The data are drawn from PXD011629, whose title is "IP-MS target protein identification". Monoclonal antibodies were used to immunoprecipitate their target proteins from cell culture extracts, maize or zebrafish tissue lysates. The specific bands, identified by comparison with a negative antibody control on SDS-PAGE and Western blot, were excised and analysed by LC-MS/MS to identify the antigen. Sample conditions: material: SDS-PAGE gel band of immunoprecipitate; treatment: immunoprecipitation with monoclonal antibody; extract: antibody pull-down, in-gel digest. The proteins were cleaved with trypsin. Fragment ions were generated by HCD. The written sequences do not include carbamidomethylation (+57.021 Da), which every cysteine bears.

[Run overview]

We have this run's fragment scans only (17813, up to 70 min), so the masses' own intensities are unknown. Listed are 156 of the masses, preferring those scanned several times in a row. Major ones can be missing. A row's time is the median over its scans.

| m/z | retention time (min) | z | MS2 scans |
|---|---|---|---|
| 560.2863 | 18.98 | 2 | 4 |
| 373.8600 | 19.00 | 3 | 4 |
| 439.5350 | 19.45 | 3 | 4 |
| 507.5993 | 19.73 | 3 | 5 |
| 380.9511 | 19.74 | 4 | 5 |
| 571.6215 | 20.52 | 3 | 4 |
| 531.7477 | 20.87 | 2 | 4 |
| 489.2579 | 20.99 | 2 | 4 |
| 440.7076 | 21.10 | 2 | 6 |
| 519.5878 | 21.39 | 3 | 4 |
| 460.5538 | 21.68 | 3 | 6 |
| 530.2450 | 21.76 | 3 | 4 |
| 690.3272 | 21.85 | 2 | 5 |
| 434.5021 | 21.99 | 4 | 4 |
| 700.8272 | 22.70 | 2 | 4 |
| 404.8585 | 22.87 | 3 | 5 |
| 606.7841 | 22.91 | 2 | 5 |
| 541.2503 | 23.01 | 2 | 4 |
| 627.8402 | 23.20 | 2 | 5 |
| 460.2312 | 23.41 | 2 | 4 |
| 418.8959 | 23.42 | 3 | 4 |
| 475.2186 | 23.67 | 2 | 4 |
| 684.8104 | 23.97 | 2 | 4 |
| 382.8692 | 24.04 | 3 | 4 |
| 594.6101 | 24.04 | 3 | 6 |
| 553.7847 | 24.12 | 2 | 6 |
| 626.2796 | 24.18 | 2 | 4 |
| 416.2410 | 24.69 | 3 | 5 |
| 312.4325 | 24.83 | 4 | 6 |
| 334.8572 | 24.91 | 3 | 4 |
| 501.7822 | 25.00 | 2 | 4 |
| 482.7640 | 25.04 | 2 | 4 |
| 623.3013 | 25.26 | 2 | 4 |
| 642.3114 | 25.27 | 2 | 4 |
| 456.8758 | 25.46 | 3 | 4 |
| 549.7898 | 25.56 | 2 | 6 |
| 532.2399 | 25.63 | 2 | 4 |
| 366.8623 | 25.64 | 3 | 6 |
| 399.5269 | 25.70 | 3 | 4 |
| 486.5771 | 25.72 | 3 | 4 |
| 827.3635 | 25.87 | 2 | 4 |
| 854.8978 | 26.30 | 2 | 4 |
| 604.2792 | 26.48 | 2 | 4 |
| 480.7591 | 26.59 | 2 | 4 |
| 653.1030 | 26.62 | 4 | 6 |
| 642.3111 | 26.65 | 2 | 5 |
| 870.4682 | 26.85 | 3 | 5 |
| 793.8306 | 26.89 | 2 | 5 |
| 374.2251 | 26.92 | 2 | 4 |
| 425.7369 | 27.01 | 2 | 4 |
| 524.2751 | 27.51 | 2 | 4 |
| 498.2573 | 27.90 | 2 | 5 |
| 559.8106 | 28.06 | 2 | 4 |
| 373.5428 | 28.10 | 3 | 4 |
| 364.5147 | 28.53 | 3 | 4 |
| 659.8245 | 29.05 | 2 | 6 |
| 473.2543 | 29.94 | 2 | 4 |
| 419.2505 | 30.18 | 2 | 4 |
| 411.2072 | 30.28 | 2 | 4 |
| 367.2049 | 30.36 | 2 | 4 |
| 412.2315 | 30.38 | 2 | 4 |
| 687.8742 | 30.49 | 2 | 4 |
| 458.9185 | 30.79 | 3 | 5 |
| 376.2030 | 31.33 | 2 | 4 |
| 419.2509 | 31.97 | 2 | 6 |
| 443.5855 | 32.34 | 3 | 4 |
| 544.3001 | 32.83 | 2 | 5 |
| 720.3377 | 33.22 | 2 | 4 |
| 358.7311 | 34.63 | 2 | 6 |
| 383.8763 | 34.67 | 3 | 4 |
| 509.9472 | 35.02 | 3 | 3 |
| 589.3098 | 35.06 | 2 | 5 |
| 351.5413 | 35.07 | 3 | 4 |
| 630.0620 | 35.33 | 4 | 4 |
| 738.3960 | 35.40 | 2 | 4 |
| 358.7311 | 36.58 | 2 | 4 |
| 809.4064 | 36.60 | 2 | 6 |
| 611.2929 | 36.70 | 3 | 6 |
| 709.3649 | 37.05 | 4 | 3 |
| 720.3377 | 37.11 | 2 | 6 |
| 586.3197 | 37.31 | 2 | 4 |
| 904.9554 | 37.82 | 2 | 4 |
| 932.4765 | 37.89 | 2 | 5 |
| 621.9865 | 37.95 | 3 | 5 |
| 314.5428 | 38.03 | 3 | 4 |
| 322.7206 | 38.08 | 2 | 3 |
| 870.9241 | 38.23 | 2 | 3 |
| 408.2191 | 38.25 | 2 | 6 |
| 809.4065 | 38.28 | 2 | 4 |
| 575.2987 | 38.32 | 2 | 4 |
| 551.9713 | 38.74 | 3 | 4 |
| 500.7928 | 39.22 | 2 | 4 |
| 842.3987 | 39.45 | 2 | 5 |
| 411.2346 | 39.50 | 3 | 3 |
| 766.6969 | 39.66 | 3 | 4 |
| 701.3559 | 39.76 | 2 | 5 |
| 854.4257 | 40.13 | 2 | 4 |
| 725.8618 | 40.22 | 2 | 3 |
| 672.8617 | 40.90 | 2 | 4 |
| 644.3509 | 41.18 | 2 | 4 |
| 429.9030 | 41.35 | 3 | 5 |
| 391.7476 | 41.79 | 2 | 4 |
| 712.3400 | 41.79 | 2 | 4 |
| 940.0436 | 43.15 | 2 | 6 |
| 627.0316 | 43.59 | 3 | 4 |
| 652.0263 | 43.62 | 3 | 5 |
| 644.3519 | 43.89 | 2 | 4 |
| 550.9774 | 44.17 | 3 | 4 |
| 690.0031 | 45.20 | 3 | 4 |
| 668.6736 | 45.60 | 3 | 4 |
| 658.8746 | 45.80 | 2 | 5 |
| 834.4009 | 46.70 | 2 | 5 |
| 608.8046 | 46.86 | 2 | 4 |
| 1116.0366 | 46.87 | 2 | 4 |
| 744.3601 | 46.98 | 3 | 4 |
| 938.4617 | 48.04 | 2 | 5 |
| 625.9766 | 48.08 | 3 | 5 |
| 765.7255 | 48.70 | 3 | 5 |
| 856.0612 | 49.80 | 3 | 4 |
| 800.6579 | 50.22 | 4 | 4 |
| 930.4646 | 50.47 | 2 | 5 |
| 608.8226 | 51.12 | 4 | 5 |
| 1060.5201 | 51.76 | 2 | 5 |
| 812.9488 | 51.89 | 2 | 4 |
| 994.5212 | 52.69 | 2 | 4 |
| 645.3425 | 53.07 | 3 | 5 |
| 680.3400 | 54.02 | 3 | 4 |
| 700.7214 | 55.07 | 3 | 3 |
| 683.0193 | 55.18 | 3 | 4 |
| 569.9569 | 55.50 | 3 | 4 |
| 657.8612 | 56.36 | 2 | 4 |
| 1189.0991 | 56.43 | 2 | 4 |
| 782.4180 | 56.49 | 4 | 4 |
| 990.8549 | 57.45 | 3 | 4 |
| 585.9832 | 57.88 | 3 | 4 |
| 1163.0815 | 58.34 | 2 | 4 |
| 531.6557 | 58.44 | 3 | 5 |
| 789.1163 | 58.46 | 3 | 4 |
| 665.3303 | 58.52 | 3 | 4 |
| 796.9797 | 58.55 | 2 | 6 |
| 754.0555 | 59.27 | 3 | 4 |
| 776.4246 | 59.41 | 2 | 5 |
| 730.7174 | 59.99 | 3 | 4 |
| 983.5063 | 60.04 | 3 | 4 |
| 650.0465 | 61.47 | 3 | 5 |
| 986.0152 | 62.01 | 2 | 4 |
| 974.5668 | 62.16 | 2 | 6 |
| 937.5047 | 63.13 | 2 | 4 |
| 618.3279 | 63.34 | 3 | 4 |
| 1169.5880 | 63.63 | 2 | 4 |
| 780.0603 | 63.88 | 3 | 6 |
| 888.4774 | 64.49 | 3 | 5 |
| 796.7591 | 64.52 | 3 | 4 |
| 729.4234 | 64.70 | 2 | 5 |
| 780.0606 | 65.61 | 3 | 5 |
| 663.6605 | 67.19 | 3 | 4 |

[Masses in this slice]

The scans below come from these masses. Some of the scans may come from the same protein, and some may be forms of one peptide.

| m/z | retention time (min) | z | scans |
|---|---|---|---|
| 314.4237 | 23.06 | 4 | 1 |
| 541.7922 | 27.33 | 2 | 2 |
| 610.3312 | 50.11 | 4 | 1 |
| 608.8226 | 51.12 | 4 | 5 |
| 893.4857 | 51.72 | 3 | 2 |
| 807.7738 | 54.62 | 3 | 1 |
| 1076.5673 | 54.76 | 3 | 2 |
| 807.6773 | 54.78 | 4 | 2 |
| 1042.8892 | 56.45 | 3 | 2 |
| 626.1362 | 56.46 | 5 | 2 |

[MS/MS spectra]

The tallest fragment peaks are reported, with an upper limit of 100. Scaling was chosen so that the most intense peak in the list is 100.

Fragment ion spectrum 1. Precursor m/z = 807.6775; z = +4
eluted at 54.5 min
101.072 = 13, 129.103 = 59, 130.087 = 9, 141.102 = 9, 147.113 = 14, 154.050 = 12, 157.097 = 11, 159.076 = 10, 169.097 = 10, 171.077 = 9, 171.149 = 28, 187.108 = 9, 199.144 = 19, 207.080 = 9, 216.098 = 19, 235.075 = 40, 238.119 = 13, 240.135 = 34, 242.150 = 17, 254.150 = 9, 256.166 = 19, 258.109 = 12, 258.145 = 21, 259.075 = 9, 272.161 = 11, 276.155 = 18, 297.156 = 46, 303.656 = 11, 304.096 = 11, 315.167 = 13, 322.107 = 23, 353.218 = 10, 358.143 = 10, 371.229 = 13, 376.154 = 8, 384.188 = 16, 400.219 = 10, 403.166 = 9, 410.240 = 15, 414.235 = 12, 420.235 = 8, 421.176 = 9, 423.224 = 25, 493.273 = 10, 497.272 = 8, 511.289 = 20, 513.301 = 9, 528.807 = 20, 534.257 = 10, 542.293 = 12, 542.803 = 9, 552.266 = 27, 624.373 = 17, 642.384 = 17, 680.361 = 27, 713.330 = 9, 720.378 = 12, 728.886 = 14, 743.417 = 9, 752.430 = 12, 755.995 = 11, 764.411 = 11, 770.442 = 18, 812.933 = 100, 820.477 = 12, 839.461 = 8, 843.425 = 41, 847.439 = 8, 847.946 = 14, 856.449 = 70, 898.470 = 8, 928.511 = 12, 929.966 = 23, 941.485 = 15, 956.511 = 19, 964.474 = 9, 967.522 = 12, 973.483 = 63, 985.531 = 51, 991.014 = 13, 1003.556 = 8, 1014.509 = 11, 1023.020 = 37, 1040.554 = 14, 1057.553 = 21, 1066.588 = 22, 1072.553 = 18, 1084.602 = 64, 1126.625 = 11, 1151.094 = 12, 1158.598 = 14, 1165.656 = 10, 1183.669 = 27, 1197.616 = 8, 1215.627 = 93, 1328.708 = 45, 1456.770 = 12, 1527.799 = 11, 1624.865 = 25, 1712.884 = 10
Assigned peaks: y1+ = 147.113, y2+ = 276.155, y3+ = 423.224, y4+ = 552.266, y5+ = 680.361, y6+ = 843.425, y7+ = 956.511, y8+ = 1057.553, y9+ = 1158.598, y10+ = 1215.627, y11+ = 1328.708, y12+ = 1456.770, y12++ = 728.886, y13+ = 1527.799, y13++ = 764.411, y14+ = 1624.865, y14++ = 812.933, y14+++ = 542.293, y15++ = 856.449, y16++ = 929.966, y17++ = 973.483, y18++ = 1023.020, y19++ = 1072.553, b2+ = 258.145, b3+ = 371.229, b6+ = 642.384, b7+ = 770.442, b9+ = 928.511, b10+ = 985.531, b10++ = 493.273, b11+ = 1084.602, b11++ = 542.803, b12+ = 1183.669, y1-H2O+ = 129.103, y1-NH3+ = 130.087, y4-H2O+ = 534.257, y10-H2O+ = 1197.616, y12-NH3++ = 720.378, y15-H2O++ = 847.439, y17-H2O++ = 964.474, y18-CH4SO++ = 991.014, y18-NH3++ = 1014.509, y19-CH4SO++ = 1040.554, b2-H2O+ = 240.135, b3-H2O+ = 353.218, b5-H2O+ = 511.289, b6-H2O+ = 624.373, b7-H2O+ = 752.430, b8-H2O+ = 839.461, b8-H2O++ = 420.235, b10-H2O+ = 967.522, b11-H2O+ = 1066.588, b12-H2O+ = 1165.656, b19-H2O++ = 941.485, internal PA-CO = 141.102, internal GV = 157.097, internal SA = 159.076, internal PA = 169.097, internal VV-CO = 171.149, internal VS = 187.108, internal VV = 199.144, internal SM[+15.9949]-CO = 207.080, internal QS = 216.098, internal SM[+15.9949] = 235.075, internal LQ = 242.150, internal ISA-H2O = 254.150, internal GVV = 256.166, internal ISA = 272.161, internal PAQ = 297.156, internal SM[+15.9949]S-H2O = 304.096, internal SAGV = 315.167, internal SM[+15.9949]S = 322.107, internal SPAQ = 384.188, internal SALQ = 400.219, internal M[+15.9949]SPA = 403.166, internal PAQL = 410.240, internal VSM[+15.9949]S = 421.176, Q immonium = 101.072, y15-H2O++ 13C = 847.946
First choice: EKISALQSAGVVVSM[+15.9949]SPAQLGTTIYKEFEK 99%

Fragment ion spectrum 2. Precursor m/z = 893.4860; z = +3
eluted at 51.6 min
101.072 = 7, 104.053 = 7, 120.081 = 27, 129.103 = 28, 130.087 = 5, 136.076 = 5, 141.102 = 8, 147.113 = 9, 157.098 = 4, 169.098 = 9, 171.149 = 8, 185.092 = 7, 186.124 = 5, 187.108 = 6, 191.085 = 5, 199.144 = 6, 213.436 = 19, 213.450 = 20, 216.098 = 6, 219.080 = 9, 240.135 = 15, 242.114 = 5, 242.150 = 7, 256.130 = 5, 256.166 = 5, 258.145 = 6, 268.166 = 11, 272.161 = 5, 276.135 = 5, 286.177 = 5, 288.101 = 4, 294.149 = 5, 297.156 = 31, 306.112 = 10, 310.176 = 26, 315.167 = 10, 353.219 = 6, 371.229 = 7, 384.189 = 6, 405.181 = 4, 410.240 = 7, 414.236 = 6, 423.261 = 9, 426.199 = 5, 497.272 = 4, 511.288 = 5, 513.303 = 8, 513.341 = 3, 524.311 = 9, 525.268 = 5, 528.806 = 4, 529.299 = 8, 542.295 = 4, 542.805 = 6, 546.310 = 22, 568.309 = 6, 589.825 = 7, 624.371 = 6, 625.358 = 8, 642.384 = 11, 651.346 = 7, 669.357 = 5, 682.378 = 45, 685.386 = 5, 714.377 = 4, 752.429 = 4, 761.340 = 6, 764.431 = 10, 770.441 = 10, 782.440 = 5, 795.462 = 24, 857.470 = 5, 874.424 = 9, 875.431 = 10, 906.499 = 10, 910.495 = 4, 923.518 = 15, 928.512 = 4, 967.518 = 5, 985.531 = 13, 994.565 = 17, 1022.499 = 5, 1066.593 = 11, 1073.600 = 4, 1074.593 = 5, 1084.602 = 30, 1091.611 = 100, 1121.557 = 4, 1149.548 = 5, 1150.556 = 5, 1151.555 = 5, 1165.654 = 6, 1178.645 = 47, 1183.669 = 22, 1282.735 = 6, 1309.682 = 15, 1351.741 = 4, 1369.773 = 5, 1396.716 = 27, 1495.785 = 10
Relative to scan 1, this peptide measures about 549.24 Da lighter. Recurring here: scan 1's b6+, b7+, b9+, b10+, b11+, b11++, b12+ and y1+.
Assigned peaks: y1+ = 147.113, y2+ = 310.176, y3+ = 423.261, y4+ = 524.311, y5+ = 625.358, y6+ = 682.378, y7+ = 795.462, y8+ = 923.518, y9+ = 994.565, y10+ = 1091.611, y10++ = 546.310, y11+ = 1178.645, y11++ = 589.825, y12+ = 1309.682, y13+ = 1396.716, y14+ = 1495.785, b2+ = 258.145, b3+ = 371.229, b5+ = 529.299, b6+ = 642.384, b7+ = 770.441, b8+ = 857.470, b9+ = 928.512, b10+ = 985.531, b11+ = 1084.602, b11++ = 542.805, b12+ = 1183.669, b13+ = 1282.735, b14+ = 1369.773, b14++ = 685.386, y1-H2O+ = 129.103, y1-NH3+ = 130.087, y8-NH3+ = 906.499, y10-H2O+ = 1073.600, y10-NH3+ = 1074.593, b2-H2O+ = 240.135, b3-H2O+ = 353.219, b5-H2O+ = 511.288, b6-H2O+ = 624.371, b7-H2O+ = 752.429, b9-H2O+ = 910.495, b10-H2O+ = 967.518, b11-H2O+ = 1066.593, b12-H2O+ = 1165.654, internal PA-CO = 141.102, internal GV = 157.098, internal PA = 169.098, internal VV-CO = 171.149, internal SP = 185.092, internal VS = 187.108, internal SM-CO = 191.085, internal VV = 199.144, internal QS = 216.098, internal SM = 219.080, internal LQ = 242.150, internal SPA = 256.130, internal GVV = 256.166, internal VVS-H2O = 268.166, internal ISA = 272.161, internal VVS = 286.177, internal SMS-H2O = 288.101, internal PAQ = 297.156, internal SMS = 306.112, internal SAGV = 315.167, internal SPAQ = 384.189, internal VSMS = 405.181, internal PAQL = 410.240, internal PAQLGT = 568.309, Q immonium = 101.072, M immonium = 104.053, Y immonium = 136.076
First choice: EKISALQSAGVVVSMSPAQLGTTIYK 99%

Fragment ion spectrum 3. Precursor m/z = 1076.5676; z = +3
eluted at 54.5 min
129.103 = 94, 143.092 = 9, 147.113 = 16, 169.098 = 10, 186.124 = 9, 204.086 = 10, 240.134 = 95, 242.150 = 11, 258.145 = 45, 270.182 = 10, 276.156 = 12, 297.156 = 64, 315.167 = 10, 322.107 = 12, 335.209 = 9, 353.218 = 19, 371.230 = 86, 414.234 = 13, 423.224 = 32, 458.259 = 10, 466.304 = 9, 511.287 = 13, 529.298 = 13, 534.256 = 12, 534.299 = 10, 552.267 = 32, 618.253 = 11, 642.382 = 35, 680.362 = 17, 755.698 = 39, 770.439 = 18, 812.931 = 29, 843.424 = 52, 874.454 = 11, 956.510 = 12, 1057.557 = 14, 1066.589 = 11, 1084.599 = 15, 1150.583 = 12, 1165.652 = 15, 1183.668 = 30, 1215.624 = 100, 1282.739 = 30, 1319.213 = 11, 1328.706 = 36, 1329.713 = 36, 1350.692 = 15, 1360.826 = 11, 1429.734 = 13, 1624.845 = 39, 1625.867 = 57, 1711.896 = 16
The same neutral mass as scan 1, in a different charge state and at about the same time. The peaks in common include scan 1's y5+, y6+, y7+, y8+, y10+, y11+, y14+ and y14++.
Assigned peaks: y1+ = 147.113, y2+ = 276.156, y3+ = 423.224, y4+ = 552.267, y5+ = 680.362, y6+ = 843.424, y7+ = 956.510, y8+ = 1057.557, y10+ = 1215.624, y11+ = 1328.706, y14+ = 1624.845, y14++ = 812.931, y15+ = 1711.896, b2+ = 258.145, b3+ = 371.230, b4+ = 458.259, b5+ = 529.298, b6+ = 642.382, b7+ = 770.439, b11+ = 1084.599, b12+ = 1183.668, b13+ = 1282.739, y1-H2O+ = 129.103, y4-H2O+ = 534.256, b2-H2O+ = 240.134, b3-H2O+ = 353.218, b5-H2O+ = 511.287, b11-H2O+ = 1066.589, b12-H2O+ = 1165.652, b26-H2O++ = 1329.713, internal PA = 169.098, internal LQ = 242.150, internal PAQ = 297.156, internal SAGV = 315.167, internal SM[+15.9949]S = 322.107
First choice: EKISALQSAGVVVSM[+15.9949]SPAQLGTTIYKEFEK 99%

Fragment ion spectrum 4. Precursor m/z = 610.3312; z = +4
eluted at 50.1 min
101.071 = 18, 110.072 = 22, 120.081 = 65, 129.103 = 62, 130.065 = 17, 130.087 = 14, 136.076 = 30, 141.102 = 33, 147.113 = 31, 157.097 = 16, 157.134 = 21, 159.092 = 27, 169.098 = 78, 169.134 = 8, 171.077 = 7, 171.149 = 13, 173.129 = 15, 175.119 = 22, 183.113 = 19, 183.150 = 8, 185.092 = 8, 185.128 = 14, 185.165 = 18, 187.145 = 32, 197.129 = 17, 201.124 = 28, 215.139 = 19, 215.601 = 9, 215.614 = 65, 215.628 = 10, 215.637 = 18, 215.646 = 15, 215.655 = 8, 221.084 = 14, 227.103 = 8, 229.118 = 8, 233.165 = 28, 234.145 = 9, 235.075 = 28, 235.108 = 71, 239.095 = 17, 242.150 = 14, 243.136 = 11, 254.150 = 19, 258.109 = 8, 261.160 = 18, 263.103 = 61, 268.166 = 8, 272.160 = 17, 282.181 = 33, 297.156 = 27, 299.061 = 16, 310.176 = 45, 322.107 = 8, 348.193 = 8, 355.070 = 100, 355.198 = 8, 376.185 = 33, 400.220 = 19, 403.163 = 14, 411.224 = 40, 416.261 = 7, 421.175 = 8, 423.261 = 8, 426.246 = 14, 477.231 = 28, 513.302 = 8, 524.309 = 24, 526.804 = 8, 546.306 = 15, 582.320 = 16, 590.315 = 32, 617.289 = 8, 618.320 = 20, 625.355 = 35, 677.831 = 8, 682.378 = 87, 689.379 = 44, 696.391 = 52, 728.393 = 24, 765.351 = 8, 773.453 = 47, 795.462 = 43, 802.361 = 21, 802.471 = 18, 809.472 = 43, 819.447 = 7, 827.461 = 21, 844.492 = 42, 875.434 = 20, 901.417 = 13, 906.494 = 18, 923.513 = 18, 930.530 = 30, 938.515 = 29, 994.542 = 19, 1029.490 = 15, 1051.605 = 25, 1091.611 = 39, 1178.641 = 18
Assigned peaks: y1+ = 147.113, y2+ = 310.176, y3+ = 423.261, y4+ = 524.309, y5+ = 625.355, y6+ = 682.378, y7+ = 795.462, y8+ = 923.513, y10+ = 1091.611, y10++ = 546.306, y11+ = 1178.641, b2+ = 201.124, b3+ = 272.160, b5+ = 513.302, b8+ = 728.393, b9+ = 827.461, y1-H2O+ = 129.103, y1-NH3+ = 130.087, y8-NH3+ = 906.494, b2-H2O+ = 183.113, b3-H2O+ = 254.150, b6-H2O+ = 582.320, a2+ = 173.129, internal PAQ = 297.156, internal SM[+15.9949]S = 322.107, internal SALQ = 400.220, internal M[+15.9949]SPA = 403.163, internal VSM[+15.9949]S = 421.175, Q immonium = 101.071, Y immonium = 136.076
First choice: ISALQSAGVVVSM[+15.9949]SPAQLGTTIYK as its M+1 isotope 99%

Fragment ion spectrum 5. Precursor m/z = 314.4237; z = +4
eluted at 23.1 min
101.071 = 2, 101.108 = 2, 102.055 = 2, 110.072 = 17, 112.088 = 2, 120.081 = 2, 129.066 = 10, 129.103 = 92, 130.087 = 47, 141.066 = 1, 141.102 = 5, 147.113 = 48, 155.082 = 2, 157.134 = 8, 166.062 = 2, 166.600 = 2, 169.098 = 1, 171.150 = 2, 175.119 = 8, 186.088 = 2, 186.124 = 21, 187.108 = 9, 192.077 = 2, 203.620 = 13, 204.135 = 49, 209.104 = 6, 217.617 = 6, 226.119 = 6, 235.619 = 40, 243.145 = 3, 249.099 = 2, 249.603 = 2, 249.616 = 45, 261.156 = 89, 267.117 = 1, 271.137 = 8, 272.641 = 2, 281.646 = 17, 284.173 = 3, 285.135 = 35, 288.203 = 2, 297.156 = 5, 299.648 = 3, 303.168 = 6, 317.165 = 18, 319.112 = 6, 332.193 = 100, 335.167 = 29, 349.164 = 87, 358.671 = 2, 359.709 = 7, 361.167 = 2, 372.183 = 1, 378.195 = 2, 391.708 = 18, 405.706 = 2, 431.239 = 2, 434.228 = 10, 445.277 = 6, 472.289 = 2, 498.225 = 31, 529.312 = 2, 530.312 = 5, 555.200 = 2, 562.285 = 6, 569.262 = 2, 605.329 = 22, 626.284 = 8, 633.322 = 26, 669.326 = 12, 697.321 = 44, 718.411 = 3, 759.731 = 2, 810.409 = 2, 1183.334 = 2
Assigned peaks: y1+ = 147.113, y2+ = 204.135, y3+ = 261.156, y4+ = 332.193, y4++ = 166.600, y5+ = 445.277, b3+ = 361.167, b4+ = 498.225, b4++ = 249.616, b5+ = 569.262, b5++ = 285.135, b6+ = 626.284, b7+ = 697.321, b7++ = 349.164, b8+ = 810.409, b8++ = 405.706, y1-H2O+ = 129.103, y1-NH3+ = 130.087, y2-H2O+ = 186.124, y2-NH3+ = 187.108, y3-H2O+ = 243.145, b4-CH4SO+ = 434.228, b6-CH4SO+ = 562.285, b7-CH4SO+ = 633.322, a7+ = 669.326, internal AG-CO = 101.071, internal AG = 129.066, internal AGG = 186.088, internal HA = 209.104, K immonium = 101.108, H immonium = 110.072, R-NH3 immonium = 112.088
First choice: RM[+15.9949]GHAGAIIAGGK 99%

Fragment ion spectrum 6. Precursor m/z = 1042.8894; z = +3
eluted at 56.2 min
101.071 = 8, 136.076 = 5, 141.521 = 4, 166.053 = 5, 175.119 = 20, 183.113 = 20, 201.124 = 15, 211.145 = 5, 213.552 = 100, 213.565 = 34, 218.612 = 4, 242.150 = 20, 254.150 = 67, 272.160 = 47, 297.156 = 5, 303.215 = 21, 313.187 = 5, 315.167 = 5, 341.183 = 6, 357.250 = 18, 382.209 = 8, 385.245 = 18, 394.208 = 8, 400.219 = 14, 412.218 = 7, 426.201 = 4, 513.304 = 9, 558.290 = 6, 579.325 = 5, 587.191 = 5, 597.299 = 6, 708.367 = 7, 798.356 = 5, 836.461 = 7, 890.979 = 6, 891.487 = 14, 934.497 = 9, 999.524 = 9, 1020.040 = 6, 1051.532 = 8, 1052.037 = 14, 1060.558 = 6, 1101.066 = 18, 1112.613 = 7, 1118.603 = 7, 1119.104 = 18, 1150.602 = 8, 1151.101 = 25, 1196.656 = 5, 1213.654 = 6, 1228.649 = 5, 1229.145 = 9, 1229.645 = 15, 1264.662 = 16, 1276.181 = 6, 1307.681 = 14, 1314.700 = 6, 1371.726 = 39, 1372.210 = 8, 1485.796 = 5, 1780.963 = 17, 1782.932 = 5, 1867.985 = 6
Assigned peaks: y1+ = 175.119, y2+ = 303.215, y4+ = 579.325, y5+ = 708.367, y6+ = 836.461, y7+ = 999.524, y9+ = 1213.654, y10+ = 1314.700, y11+ = 1371.726, y15+ = 1780.963, y15++ = 890.979, y16+ = 1867.985, y16++ = 934.497, y18++ = 1051.532, y19++ = 1101.066, y20++ = 1150.602, y22++ = 1228.649, y24++ = 1307.681, b2+ = 201.124, b3+ = 272.160, b4+ = 385.245, b5+ = 513.304, y20-CH4SO++ = 1118.603, b2-H2O+ = 183.113, b3-H2O+ = 254.150, a4+ = 357.250, internal LQ = 242.150, internal PAQ = 297.156, internal ALQ = 313.187, internal SAGV = 315.167, internal SALQ = 400.219, Q immonium = 101.071, Y immonium = 136.076, y18++ 13C = 1052.037, y20-CH4SO++ 13C = 1119.104, y22++ 13C = 1229.145, y22++ 13C2 = 1229.645
First choice: ISALQSAGVVVSM[+15.9949]SPAQLGTTIYKEFEKR 99%

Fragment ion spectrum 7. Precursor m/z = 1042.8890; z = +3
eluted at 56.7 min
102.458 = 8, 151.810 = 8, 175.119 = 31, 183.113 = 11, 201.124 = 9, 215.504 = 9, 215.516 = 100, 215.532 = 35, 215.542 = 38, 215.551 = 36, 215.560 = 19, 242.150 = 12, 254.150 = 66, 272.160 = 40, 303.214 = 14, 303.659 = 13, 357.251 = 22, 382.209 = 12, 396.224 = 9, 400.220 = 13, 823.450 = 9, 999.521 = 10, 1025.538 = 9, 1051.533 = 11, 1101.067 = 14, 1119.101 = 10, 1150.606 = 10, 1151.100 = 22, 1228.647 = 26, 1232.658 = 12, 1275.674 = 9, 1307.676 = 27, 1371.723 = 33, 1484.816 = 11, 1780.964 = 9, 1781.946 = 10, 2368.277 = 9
The same precursor as scan 6. Shared peaks include that scan's y7+, y11+, y15+, y18++, y19++, y20++, y22++ and y24++.
Assigned peaks: y1+ = 175.119, y2+ = 303.214, y7+ = 999.521, y11+ = 1371.723, y12+ = 1484.816, y15+ = 1780.964, y18++ = 1051.533, y19++ = 1101.067, y20++ = 1150.606, y22++ = 1228.647, y24++ = 1307.676, b2+ = 201.124, b3+ = 272.160, y24-CH4SO++ = 1275.674, b2-H2O+ = 183.113, b3-H2O+ = 254.150, internal LQ = 242.150, internal SALQ = 400.220, y20++ 13C = 1151.100
First choice: ISALQSAGVVVSM[+15.9949]SPAQLGTTIYKEFEKR 90%

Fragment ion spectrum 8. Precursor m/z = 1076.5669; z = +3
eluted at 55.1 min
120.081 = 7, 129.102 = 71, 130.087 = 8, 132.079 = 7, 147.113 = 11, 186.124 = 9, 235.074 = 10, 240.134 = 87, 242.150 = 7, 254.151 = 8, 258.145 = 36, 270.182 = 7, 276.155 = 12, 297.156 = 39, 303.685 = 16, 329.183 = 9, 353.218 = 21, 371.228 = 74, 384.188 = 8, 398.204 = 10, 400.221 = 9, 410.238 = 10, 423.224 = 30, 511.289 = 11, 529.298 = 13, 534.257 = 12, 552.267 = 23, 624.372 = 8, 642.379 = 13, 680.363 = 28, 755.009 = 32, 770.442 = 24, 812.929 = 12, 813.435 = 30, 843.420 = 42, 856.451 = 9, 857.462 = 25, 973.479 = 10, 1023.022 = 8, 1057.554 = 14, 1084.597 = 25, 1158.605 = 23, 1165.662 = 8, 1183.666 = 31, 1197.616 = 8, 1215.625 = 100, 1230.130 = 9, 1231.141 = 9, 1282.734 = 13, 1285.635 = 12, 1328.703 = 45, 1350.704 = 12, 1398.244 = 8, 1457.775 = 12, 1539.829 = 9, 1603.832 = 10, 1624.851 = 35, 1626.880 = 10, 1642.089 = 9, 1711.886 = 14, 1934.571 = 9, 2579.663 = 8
The same neutral mass as scan 1, in a different charge state. Shared peaks include scan 1's y9+, y10+, y11+, y14+, y14++, y15++, y17++ and y18++.
Assigned peaks: y1+ = 147.113, y2+ = 276.155, y3+ = 423.224, y4+ = 552.267, y5+ = 680.363, y6+ = 843.420, y8+ = 1057.554, y9+ = 1158.605, y10+ = 1215.625, y11+ = 1328.703, y14+ = 1624.851, y14++ = 812.929, y15+ = 1711.886, y15++ = 856.451, y17++ = 973.479, y18++ = 1023.022, b2+ = 258.145, b3+ = 371.228, b5+ = 529.298, b6+ = 642.379, b7+ = 770.442, b8+ = 857.462, b11+ = 1084.597, b12+ = 1183.666, b13+ = 1282.734, b16+ = 1603.832, y1-H2O+ = 129.102, y1-NH3+ = 130.087, y4-H2O+ = 534.257, y10-H2O+ = 1197.616, b2-H2O+ = 240.134, b3-H2O+ = 353.218, b5-H2O+ = 511.289, b6-H2O+ = 624.372, b12-H2O+ = 1165.662, b16-CH4SO+ = 1539.829, internal SM[+15.9949] = 235.074, internal LQ = 242.150, internal PAQ = 297.156, internal LQS = 329.183, internal SPAQ = 384.188, internal SALQ = 400.221, internal PAQL = 410.238, F immonium = 120.081
First choice: EKISALQSAGVVVSM[+15.9949]SPAQLGTTIYKEFEK 99%

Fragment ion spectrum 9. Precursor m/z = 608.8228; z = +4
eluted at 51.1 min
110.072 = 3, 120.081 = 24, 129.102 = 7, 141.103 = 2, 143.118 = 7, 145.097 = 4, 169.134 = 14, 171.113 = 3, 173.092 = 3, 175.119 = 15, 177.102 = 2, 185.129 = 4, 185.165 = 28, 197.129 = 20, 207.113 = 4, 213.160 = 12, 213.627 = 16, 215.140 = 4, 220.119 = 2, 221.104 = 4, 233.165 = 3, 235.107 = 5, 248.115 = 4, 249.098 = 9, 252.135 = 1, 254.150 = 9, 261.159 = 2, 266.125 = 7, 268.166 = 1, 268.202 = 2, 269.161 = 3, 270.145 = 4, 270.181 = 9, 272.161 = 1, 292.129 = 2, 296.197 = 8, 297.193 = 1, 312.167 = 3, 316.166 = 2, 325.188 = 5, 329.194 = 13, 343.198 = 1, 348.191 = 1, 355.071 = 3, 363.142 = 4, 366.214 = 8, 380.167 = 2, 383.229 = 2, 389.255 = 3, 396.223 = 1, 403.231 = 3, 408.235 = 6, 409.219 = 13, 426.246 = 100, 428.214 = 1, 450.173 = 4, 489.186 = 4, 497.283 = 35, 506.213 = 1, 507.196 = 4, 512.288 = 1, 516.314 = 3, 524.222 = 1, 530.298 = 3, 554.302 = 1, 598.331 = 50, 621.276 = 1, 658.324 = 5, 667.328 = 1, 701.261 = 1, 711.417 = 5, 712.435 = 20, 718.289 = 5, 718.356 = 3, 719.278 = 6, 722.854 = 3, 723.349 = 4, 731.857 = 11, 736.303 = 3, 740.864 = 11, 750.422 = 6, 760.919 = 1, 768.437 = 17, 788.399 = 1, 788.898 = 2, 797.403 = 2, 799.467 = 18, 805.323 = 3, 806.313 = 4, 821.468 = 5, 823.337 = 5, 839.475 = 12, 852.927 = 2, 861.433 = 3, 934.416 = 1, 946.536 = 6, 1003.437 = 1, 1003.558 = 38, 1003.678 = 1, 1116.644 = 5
Assigned peaks: y1+ = 175.119, y3+ = 329.194, y4+ = 426.246, y4++ = 213.627, y5+ = 497.283, y6+ = 598.331, y7+ = 711.417, y8+ = 768.437, y9+ = 839.475, b2+ = 266.125, b3+ = 380.167, b5+ = 524.222, b6+ = 621.276, b7+ = 736.303, b8+ = 823.337, b13++ = 667.328, b14++ = 740.864, b15++ = 797.403, b17++ = 861.433, y3-NH3+ = 312.167, y4-H2O+ = 408.235, y4-NH3+ = 409.219, y8-H2O+ = 750.422, y9-H2O+ = 821.468, b2-H2O+ = 248.115, b2-NH3+ = 249.098, b3-NH3+ = 363.142, b4-NH3+ = 450.173, b5-H2O+ = 506.213, b5-NH3+ = 507.196, b7-H2O+ = 718.289, b7-NH3+ = 719.278, b8-H2O+ = 805.323, b8-NH3+ = 806.313, b13-H2O++ = 658.324, b14-H2O++ = 731.857, b15-H2O++ = 788.399, b15-NH3++ = 788.898, b17-NH3++ = 852.927, internal GL-CO = 143.118, internal TA-CO = 145.097, internal PV-CO = 169.134, internal GL = 171.113, internal TA = 173.092, internal IA = 185.129, internal PV = 197.129, internal SF-CO = 207.113, internal LT = 215.140, internal FI-CO = 233.165, internal SF = 235.107, internal PPG = 252.135, internal GLT-H2O = 254.150, internal FI = 261.159, internal TAP = 270.145, internal GLT = 272.161, internal PVV = 296.197, internal AGLT = 343.198, internal SFI = 348.191, internal PVVS = 383.229, internal PN[+0.9840]SK = 428.214, internal PVVSF = 530.298, H immonium = 110.072, F immonium = 120.081
First choice: QHNSGPN[+0.9840]SKPVVSFIAGLTAPPGR 98%

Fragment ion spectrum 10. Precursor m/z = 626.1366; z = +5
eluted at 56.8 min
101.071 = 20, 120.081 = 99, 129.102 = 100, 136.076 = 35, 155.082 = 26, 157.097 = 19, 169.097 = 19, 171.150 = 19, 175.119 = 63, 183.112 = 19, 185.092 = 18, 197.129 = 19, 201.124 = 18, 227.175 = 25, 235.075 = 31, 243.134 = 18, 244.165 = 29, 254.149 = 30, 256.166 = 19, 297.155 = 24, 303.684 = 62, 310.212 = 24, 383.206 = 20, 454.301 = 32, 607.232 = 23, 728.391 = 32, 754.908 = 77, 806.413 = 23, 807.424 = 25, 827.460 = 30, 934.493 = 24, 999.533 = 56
The same neutral mass as scan 6, at another charge. Recurring here: scan 6's b2+, y1+, y7+ and y16++.
Assigned peaks: y1+ = 175.119, y7+ = 999.533, y16++ = 934.493, b2+ = 201.124, b8+ = 728.391, b9+ = 827.460, b2-H2O+ = 183.112, b3-H2O+ = 254.149, a3+ = 244.165, internal GV-CO = 129.102, internal GV = 157.097, internal PA = 169.097, internal SP = 185.092, internal SM[+15.9949] = 235.075, internal GVV = 256.166, internal PAQ = 297.155, Q immonium = 101.071, F immonium = 120.081, Y immonium = 136.076
First choice: ISALQSAGVVVSM[+15.9949]SPAQLGTTIYKEFEKR 60%; else another sequence or form 40%

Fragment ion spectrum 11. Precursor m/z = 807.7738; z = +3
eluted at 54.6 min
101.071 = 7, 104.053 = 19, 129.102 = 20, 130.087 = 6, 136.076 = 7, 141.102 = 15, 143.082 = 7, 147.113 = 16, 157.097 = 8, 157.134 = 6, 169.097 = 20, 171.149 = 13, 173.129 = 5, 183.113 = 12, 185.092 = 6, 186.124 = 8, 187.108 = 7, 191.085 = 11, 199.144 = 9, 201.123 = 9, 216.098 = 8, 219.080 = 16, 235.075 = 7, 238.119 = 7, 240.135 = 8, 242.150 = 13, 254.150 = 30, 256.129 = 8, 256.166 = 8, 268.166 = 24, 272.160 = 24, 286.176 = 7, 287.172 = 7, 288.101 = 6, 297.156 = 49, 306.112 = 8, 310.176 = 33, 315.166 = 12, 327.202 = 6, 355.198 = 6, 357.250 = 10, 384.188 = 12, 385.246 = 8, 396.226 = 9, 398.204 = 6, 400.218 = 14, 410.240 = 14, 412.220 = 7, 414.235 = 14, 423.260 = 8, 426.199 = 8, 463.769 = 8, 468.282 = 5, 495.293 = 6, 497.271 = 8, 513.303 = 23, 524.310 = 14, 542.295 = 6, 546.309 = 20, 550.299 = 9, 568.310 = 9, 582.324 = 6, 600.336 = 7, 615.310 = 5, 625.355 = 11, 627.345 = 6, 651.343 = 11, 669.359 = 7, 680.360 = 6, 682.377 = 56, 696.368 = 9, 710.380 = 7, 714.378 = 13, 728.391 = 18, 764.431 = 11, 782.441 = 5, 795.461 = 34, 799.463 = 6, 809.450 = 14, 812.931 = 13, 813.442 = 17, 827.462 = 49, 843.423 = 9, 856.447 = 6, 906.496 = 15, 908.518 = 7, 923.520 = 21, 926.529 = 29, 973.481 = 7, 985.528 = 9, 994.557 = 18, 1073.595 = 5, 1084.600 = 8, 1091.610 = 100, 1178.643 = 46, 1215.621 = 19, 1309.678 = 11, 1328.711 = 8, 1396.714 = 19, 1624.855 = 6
Against scan 2, the neutral mass is about 257.14 Da lighter. Shared peaks include that scan's y7+, y8+, y9+, y10+, y10++, y11+, y12+ and y13+. Moved by the same mass: that scan's b5+ to 272.160 (b3+ here), b6+ to 385.246 (b4+ here), b7+ to 513.303 (b5+ here), b8+ to 600.336 (b6+ here), b10+ to 728.391 (b8+ here).
Assigned peaks: y1+ = 147.113, y2+ = 310.176, y3+ = 423.260, y4+ = 524.310, y5+ = 625.355, y6+ = 682.377, y7+ = 795.461, y8+ = 923.520, y9+ = 994.557, y10+ = 1091.610, y10++ = 546.309, y11+ = 1178.643, y12+ = 1309.678, y13+ = 1396.714, b2+ = 201.123, b3+ = 272.160, b4+ = 385.246, b5+ = 513.303, b6+ = 600.336, b8+ = 728.391, b9+ = 827.462, b10+ = 926.529, y1-H2O+ = 129.102, y1-NH3+ = 130.087, y8-NH3+ = 906.496, y10-H2O+ = 1073.595, b2-H2O+ = 183.113, b3-H2O+ = 254.150, b5-H2O+ = 495.293, b6-H2O+ = 582.324, b8-H2O+ = 710.380, b9-H2O+ = 809.450, b10-H2O+ = 908.518, a2+ = 173.129, a4+ = 357.250, a9+ = 799.463, internal PA-CO = 141.102, internal GV = 157.097, internal PA = 169.097, internal VV-CO = 171.149, internal SP = 185.092, internal VS = 187.108, internal SM-CO = 191.085, internal VV = 199.144, internal QS = 216.098, internal SM = 219.080, internal SPA-H2O = 238.119, internal LQ = 242.150, internal SPA = 256.129, internal GVV = 256.166, internal VVS-H2O = 268.166, internal VVS = 286.176, internal SMS-H2O = 288.101, internal PAQ = 297.156, internal SMS = 306.112, internal SAGV = 315.166, internal AGVV = 327.202, internal SPAQ = 384.188, internal SALQ = 400.218, internal PAQL = 410.240, internal PAQLGT = 568.310, Q immonium = 101.071, M immonium = 104.053, Y immonium = 136.076
First choice: ISALQSAGVVVSMSPAQLGTTIYK 99%

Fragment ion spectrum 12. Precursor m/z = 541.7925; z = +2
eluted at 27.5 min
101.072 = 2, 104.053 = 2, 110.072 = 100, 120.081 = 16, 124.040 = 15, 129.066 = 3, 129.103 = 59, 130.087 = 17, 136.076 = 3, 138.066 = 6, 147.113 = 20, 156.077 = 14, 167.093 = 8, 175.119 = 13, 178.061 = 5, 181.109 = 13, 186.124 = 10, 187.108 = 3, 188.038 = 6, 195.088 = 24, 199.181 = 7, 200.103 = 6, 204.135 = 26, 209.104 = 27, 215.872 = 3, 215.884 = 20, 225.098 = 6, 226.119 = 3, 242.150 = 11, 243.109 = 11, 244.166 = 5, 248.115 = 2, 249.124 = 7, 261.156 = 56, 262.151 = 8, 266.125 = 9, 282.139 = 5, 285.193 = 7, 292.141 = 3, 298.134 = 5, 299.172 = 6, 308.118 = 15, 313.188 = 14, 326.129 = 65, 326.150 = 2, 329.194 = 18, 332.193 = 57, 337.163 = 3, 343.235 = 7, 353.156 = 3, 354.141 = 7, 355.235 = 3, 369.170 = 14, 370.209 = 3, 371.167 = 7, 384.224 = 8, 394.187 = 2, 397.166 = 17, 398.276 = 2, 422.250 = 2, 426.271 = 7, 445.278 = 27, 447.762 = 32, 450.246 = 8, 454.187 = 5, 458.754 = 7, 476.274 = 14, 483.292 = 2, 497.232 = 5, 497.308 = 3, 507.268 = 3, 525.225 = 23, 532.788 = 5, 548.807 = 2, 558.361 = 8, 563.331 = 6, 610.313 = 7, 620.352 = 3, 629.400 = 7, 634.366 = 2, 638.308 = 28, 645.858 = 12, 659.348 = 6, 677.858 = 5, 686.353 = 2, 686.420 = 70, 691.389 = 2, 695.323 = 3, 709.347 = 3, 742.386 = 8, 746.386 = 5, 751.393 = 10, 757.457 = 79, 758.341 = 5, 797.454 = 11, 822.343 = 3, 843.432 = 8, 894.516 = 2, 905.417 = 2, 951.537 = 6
Relative to scan 5, this peptide measures about 172.10 Da lighter. Recurring here: that scan's y1+, y2+, y3+, y4+ and y5+. Shifted by that mass: scan 5's b4+ to 326.129 (b3+ here), b5+ to 397.166 (b4+ here), b6+ to 454.187 (b5+ here), b7+ to 525.225 (b6+ here), b8+ to 638.308 (b7+ here).
Assigned peaks: y1+ = 147.113, y2+ = 204.135, y3+ = 261.156, y4+ = 332.193, y5+ = 445.278, y6+ = 558.361, y7+ = 629.400, y8+ = 686.420, y9+ = 757.457, y10+ = 894.516, y10++ = 447.762, y11+ = 951.537, y11++ = 476.274, b3+ = 326.129, b4+ = 397.166, b5+ = 454.187, b6+ = 525.225, b7+ = 638.308, b8+ = 751.393, y1-H2O+ = 129.103, y1-NH3+ = 130.087, y2-H2O+ = 186.124, y2-NH3+ = 187.108, b3-H2O+ = 308.118, a3+ = 298.134, a4+ = 369.170, a6+ = 497.232, a7+ = 610.313, p-H2O++ = 532.788, internal AG-CO = 101.072, internal AG = 129.066, internal GH-CO = 167.093, internal HA-CO = 181.109, internal GH = 195.088, internal AGA = 200.103, internal HA = 209.104, internal GAI = 242.150, internal GHA = 266.125, internal IAGG = 299.172, internal AGAI = 313.188, internal HAGA = 337.163, internal GAII = 355.235, M immonium = 104.053, H immonium = 110.072
First choice: MGHAGAIIAGGK 99%

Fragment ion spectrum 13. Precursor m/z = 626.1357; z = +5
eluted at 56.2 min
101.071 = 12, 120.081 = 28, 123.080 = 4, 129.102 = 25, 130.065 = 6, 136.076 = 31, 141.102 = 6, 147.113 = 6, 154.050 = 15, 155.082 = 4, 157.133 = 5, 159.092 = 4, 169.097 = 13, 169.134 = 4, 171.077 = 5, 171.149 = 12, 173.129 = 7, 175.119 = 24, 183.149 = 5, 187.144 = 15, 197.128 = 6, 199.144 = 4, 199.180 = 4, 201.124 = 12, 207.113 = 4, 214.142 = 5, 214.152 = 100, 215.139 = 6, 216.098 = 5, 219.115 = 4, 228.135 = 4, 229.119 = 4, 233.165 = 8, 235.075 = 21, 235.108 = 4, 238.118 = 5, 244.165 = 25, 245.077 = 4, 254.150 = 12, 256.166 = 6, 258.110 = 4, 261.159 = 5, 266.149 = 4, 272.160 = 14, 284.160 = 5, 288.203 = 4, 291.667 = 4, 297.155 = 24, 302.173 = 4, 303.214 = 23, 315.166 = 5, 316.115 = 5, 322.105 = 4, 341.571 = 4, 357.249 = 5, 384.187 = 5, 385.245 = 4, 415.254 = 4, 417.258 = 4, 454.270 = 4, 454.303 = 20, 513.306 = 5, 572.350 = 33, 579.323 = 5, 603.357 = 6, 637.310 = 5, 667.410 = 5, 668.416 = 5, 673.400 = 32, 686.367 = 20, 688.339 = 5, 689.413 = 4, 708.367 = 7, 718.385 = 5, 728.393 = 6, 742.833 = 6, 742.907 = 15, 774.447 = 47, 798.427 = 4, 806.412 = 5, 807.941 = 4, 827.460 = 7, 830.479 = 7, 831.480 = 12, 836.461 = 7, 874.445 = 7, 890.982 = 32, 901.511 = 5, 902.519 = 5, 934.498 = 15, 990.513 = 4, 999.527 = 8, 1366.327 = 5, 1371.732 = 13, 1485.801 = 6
Same neutral mass as scan 7, at another charge. Shared peaks include scan 7's b2+, b3+, y1+, y2+, y7+ and y11+.
Assigned peaks: y1+ = 175.119, y2+ = 303.214, y4+ = 579.323, y5+ = 708.367, y6+ = 836.461, y7+ = 999.527, y11+ = 1371.732, y11++ = 686.367, y12++ = 742.907, y15++ = 890.982, y16++ = 934.498, b2+ = 201.124, b3+ = 272.160, b4+ = 385.245, b5+ = 513.306, b8+ = 728.393, b9+ = 827.460, y13-NH3++ = 798.427, b3-H2O+ = 254.150, a2+ = 173.129, a3+ = 244.165, a4+ = 357.249, internal SAG = 216.098, internal AGV = 228.135, internal GVV = 256.166, internal PAQ = 297.155, internal SAGV = 315.166, internal SM[+15.9949]S = 322.105, internal SPAQ = 384.187, Q immonium = 101.071, F immonium = 120.081, Y immonium = 136.076
First choice: ISALQSAGVVVSM[+15.9949]SPAQLGTTIYKEFEKR 99%
Another precursor seems to contribute: LTSIIFAEDITTGQVLR (3+), giving b2+ = 215.139, y2+ = 288.203, b3+ = 302.173, b4+ = 415.254, y5+ = 572.350, y6+ = 673.400, y7+ = 774.447, b9+ = 990.513

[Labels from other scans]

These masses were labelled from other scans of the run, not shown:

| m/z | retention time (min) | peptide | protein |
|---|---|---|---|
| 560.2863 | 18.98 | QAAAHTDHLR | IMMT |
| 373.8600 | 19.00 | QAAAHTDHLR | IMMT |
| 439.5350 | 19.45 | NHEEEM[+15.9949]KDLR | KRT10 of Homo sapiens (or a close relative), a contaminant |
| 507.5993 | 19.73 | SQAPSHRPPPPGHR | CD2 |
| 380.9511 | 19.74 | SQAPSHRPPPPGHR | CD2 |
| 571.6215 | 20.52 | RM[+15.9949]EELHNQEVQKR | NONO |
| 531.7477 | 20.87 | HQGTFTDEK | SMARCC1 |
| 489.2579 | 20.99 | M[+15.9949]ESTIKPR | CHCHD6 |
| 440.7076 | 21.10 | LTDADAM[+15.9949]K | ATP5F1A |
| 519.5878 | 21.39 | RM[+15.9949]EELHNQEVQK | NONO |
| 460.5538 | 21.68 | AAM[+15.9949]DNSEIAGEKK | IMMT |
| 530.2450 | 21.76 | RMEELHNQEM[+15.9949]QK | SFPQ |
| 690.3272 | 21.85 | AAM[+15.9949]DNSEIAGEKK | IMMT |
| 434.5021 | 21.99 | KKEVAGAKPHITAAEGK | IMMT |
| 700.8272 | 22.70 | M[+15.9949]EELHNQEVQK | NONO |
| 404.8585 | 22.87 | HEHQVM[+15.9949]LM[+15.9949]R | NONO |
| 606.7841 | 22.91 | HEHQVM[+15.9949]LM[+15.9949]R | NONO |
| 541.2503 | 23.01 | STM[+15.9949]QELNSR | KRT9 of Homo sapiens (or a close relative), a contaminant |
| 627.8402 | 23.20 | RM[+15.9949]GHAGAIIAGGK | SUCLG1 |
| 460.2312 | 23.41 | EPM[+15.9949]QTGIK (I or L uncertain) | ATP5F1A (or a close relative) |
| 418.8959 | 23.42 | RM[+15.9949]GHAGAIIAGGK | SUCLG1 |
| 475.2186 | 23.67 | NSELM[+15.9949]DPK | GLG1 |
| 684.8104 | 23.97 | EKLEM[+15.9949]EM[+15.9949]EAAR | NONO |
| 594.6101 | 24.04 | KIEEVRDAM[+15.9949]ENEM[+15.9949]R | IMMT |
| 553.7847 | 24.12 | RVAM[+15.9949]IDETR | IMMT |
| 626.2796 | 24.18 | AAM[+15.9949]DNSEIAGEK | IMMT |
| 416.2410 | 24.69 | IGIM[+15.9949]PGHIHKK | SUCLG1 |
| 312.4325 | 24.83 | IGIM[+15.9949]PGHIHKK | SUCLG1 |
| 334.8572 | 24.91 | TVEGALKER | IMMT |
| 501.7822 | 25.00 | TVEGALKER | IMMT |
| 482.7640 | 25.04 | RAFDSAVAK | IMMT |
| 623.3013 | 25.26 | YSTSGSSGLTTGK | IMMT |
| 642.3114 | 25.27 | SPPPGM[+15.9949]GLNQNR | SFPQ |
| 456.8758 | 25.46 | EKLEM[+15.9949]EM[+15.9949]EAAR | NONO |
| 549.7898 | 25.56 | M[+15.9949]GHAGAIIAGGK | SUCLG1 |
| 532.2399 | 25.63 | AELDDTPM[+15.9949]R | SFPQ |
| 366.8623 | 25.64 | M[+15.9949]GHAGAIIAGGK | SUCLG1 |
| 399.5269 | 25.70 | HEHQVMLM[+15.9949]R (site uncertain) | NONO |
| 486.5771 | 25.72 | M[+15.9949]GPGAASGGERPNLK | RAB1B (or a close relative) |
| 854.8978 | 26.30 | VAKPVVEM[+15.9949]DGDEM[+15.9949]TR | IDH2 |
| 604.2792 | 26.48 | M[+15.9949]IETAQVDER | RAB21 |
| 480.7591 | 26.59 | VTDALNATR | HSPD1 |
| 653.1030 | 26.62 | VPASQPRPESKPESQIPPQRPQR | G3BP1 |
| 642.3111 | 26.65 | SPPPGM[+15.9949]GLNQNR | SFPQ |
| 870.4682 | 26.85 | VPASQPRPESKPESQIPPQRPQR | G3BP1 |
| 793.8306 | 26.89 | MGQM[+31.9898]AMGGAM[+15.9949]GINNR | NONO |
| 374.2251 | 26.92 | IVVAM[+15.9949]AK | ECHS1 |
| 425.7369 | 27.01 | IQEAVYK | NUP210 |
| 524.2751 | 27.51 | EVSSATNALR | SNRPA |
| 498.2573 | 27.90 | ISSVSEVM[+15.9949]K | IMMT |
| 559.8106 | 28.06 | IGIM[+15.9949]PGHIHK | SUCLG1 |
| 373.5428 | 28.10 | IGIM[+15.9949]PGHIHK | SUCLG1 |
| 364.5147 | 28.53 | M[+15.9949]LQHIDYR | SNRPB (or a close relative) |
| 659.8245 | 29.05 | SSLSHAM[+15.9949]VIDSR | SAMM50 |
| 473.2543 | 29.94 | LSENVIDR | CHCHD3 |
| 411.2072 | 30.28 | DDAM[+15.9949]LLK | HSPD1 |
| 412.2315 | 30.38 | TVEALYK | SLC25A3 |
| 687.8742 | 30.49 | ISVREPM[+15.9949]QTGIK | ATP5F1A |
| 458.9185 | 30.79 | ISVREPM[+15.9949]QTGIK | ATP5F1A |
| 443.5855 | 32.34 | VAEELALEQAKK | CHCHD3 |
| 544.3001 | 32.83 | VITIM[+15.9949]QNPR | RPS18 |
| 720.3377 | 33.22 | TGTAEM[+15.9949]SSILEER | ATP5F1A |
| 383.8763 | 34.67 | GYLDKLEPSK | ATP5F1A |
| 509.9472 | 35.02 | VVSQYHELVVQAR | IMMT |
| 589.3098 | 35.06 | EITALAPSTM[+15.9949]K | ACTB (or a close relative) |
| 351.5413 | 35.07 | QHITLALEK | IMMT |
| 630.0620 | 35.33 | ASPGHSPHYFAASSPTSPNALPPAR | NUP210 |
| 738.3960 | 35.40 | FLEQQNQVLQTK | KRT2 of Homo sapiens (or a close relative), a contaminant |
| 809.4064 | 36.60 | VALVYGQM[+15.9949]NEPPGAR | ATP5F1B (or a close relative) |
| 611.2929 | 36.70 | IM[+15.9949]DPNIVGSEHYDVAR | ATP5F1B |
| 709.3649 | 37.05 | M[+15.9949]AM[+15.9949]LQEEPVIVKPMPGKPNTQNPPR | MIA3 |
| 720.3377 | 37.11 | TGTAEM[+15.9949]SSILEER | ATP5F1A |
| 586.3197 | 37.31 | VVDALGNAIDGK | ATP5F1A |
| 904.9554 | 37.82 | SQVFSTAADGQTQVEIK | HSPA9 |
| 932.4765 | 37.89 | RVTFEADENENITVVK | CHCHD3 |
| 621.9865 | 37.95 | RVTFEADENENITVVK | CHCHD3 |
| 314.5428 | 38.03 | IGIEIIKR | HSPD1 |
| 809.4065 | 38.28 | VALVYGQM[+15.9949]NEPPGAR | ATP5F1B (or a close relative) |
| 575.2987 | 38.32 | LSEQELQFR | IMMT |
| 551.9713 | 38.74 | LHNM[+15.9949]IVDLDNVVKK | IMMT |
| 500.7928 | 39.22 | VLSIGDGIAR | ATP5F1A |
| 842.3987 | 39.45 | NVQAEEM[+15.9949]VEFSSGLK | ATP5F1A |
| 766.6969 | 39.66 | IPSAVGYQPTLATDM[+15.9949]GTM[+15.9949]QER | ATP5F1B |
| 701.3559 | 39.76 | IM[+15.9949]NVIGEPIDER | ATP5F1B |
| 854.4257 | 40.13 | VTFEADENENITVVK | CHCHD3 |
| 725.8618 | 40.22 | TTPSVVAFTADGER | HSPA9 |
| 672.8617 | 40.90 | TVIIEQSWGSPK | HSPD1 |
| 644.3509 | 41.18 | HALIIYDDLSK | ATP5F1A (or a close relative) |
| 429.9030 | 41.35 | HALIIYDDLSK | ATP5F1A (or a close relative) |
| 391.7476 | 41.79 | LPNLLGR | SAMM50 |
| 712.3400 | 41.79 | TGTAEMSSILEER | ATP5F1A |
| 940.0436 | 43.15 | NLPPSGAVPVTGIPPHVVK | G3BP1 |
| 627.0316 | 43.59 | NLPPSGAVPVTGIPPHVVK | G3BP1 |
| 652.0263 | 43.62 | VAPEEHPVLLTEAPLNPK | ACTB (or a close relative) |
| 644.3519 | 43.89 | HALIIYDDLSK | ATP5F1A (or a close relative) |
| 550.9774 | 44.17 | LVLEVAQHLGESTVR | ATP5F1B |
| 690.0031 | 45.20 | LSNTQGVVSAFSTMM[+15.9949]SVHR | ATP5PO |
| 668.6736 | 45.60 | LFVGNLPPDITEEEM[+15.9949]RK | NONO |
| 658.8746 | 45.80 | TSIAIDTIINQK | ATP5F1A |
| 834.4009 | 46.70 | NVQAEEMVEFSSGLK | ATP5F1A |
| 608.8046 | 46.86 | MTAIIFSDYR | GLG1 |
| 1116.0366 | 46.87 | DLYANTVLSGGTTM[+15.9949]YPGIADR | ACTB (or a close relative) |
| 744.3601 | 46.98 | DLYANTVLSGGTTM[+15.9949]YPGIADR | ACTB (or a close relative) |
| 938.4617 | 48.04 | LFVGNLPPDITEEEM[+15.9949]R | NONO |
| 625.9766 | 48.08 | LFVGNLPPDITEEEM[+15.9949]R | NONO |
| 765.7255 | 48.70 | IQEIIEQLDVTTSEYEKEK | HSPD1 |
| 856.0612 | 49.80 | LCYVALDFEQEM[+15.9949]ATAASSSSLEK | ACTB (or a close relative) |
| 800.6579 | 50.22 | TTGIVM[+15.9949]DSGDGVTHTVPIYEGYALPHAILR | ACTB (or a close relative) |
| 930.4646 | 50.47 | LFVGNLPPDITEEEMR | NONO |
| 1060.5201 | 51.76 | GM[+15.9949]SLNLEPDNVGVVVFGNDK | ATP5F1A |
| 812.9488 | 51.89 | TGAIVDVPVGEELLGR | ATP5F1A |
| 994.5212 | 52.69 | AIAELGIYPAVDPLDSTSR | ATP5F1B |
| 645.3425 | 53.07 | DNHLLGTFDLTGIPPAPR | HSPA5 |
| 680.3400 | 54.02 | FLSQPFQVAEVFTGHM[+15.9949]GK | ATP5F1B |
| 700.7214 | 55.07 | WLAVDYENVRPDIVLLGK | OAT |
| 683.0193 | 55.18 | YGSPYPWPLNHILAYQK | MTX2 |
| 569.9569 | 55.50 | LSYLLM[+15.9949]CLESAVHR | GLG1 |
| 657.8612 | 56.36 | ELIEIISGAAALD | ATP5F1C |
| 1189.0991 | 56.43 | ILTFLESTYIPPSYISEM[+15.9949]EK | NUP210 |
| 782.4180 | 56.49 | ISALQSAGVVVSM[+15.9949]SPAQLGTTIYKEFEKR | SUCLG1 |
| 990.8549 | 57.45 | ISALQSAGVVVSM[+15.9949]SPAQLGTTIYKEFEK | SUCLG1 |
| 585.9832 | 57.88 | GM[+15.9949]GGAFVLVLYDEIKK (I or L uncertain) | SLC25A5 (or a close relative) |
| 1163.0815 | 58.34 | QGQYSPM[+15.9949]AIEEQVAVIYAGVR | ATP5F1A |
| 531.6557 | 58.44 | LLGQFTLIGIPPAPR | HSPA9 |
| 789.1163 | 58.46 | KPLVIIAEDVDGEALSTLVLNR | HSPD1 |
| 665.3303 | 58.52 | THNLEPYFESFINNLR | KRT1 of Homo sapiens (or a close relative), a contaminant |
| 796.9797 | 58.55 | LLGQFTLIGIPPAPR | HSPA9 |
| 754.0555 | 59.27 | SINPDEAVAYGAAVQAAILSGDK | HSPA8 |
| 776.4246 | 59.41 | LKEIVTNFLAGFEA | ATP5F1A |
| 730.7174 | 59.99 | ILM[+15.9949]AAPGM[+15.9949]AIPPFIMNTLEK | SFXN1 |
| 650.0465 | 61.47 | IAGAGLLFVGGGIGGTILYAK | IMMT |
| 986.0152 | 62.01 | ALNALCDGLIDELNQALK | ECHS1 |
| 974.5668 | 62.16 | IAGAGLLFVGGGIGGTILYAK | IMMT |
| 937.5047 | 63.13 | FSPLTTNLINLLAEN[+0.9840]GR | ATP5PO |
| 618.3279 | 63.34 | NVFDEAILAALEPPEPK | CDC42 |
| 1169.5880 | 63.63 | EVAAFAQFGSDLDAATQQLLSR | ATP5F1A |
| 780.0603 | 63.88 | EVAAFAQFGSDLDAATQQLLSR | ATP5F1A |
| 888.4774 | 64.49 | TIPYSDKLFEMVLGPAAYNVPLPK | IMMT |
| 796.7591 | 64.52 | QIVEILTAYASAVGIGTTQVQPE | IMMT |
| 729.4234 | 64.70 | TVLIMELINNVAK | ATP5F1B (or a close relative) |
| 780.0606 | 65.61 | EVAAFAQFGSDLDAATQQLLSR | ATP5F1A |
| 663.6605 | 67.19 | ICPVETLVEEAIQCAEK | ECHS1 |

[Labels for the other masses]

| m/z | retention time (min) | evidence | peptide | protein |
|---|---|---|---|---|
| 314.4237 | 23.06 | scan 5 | RM[+15.9949]GHAGAIIAGGK | SUCLG1 |
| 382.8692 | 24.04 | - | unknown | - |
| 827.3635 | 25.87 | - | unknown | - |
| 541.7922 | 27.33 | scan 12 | MGHAGAIIAGGK | SUCLG1 |
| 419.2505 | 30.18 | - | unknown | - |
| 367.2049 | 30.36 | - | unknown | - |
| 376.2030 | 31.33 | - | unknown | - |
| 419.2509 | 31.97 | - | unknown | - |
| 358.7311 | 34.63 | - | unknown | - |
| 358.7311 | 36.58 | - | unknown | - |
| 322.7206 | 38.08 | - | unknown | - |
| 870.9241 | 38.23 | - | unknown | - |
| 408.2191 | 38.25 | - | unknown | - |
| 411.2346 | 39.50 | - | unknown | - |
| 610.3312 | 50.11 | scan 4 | ISALQSAGVVVSM[+15.9949]SPAQLGTTIYK as its M+1 isotope | SUCLG1 |
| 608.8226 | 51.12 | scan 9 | QHNSGPN[+0.9840]SKPVVSFIAGLTAPPGR | SUCLG1 |
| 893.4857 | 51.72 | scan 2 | EKISALQSAGVVVSMSPAQLGTTIYK | SUCLG1 |
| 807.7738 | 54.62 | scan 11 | ISALQSAGVVVSMSPAQLGTTIYK | SUCLG1 |
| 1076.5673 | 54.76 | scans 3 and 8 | EKISALQSAGVVVSM[+15.9949]SPAQLGTTIYKEFEK | SUCLG1 |
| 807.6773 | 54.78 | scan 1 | EKISALQSAGVVVSM[+15.9949]SPAQLGTTIYKEFEK | SUCLG1 |
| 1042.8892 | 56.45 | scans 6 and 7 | ISALQSAGVVVSM[+15.9949]SPAQLGTTIYKEFEKR | SUCLG1 |
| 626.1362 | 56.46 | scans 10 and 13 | ISALQSAGVVVSM[+15.9949]SPAQLGTTIYKEFEKR | SUCLG1 |
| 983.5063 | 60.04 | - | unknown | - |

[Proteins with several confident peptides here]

- Scans 1, 2, 3, 4, 5, 6, 7, 8, 9, 11, 12 and 13: 7 peptides of Succinate--CoA ligase [ADP/GDP-forming] subunit alpha, mitochondrial (SUCLG1, P53597, Homo sapiens). These scans cover residues 272-308 and 313-343 of its 346 residues. Scan 10 may belong here too.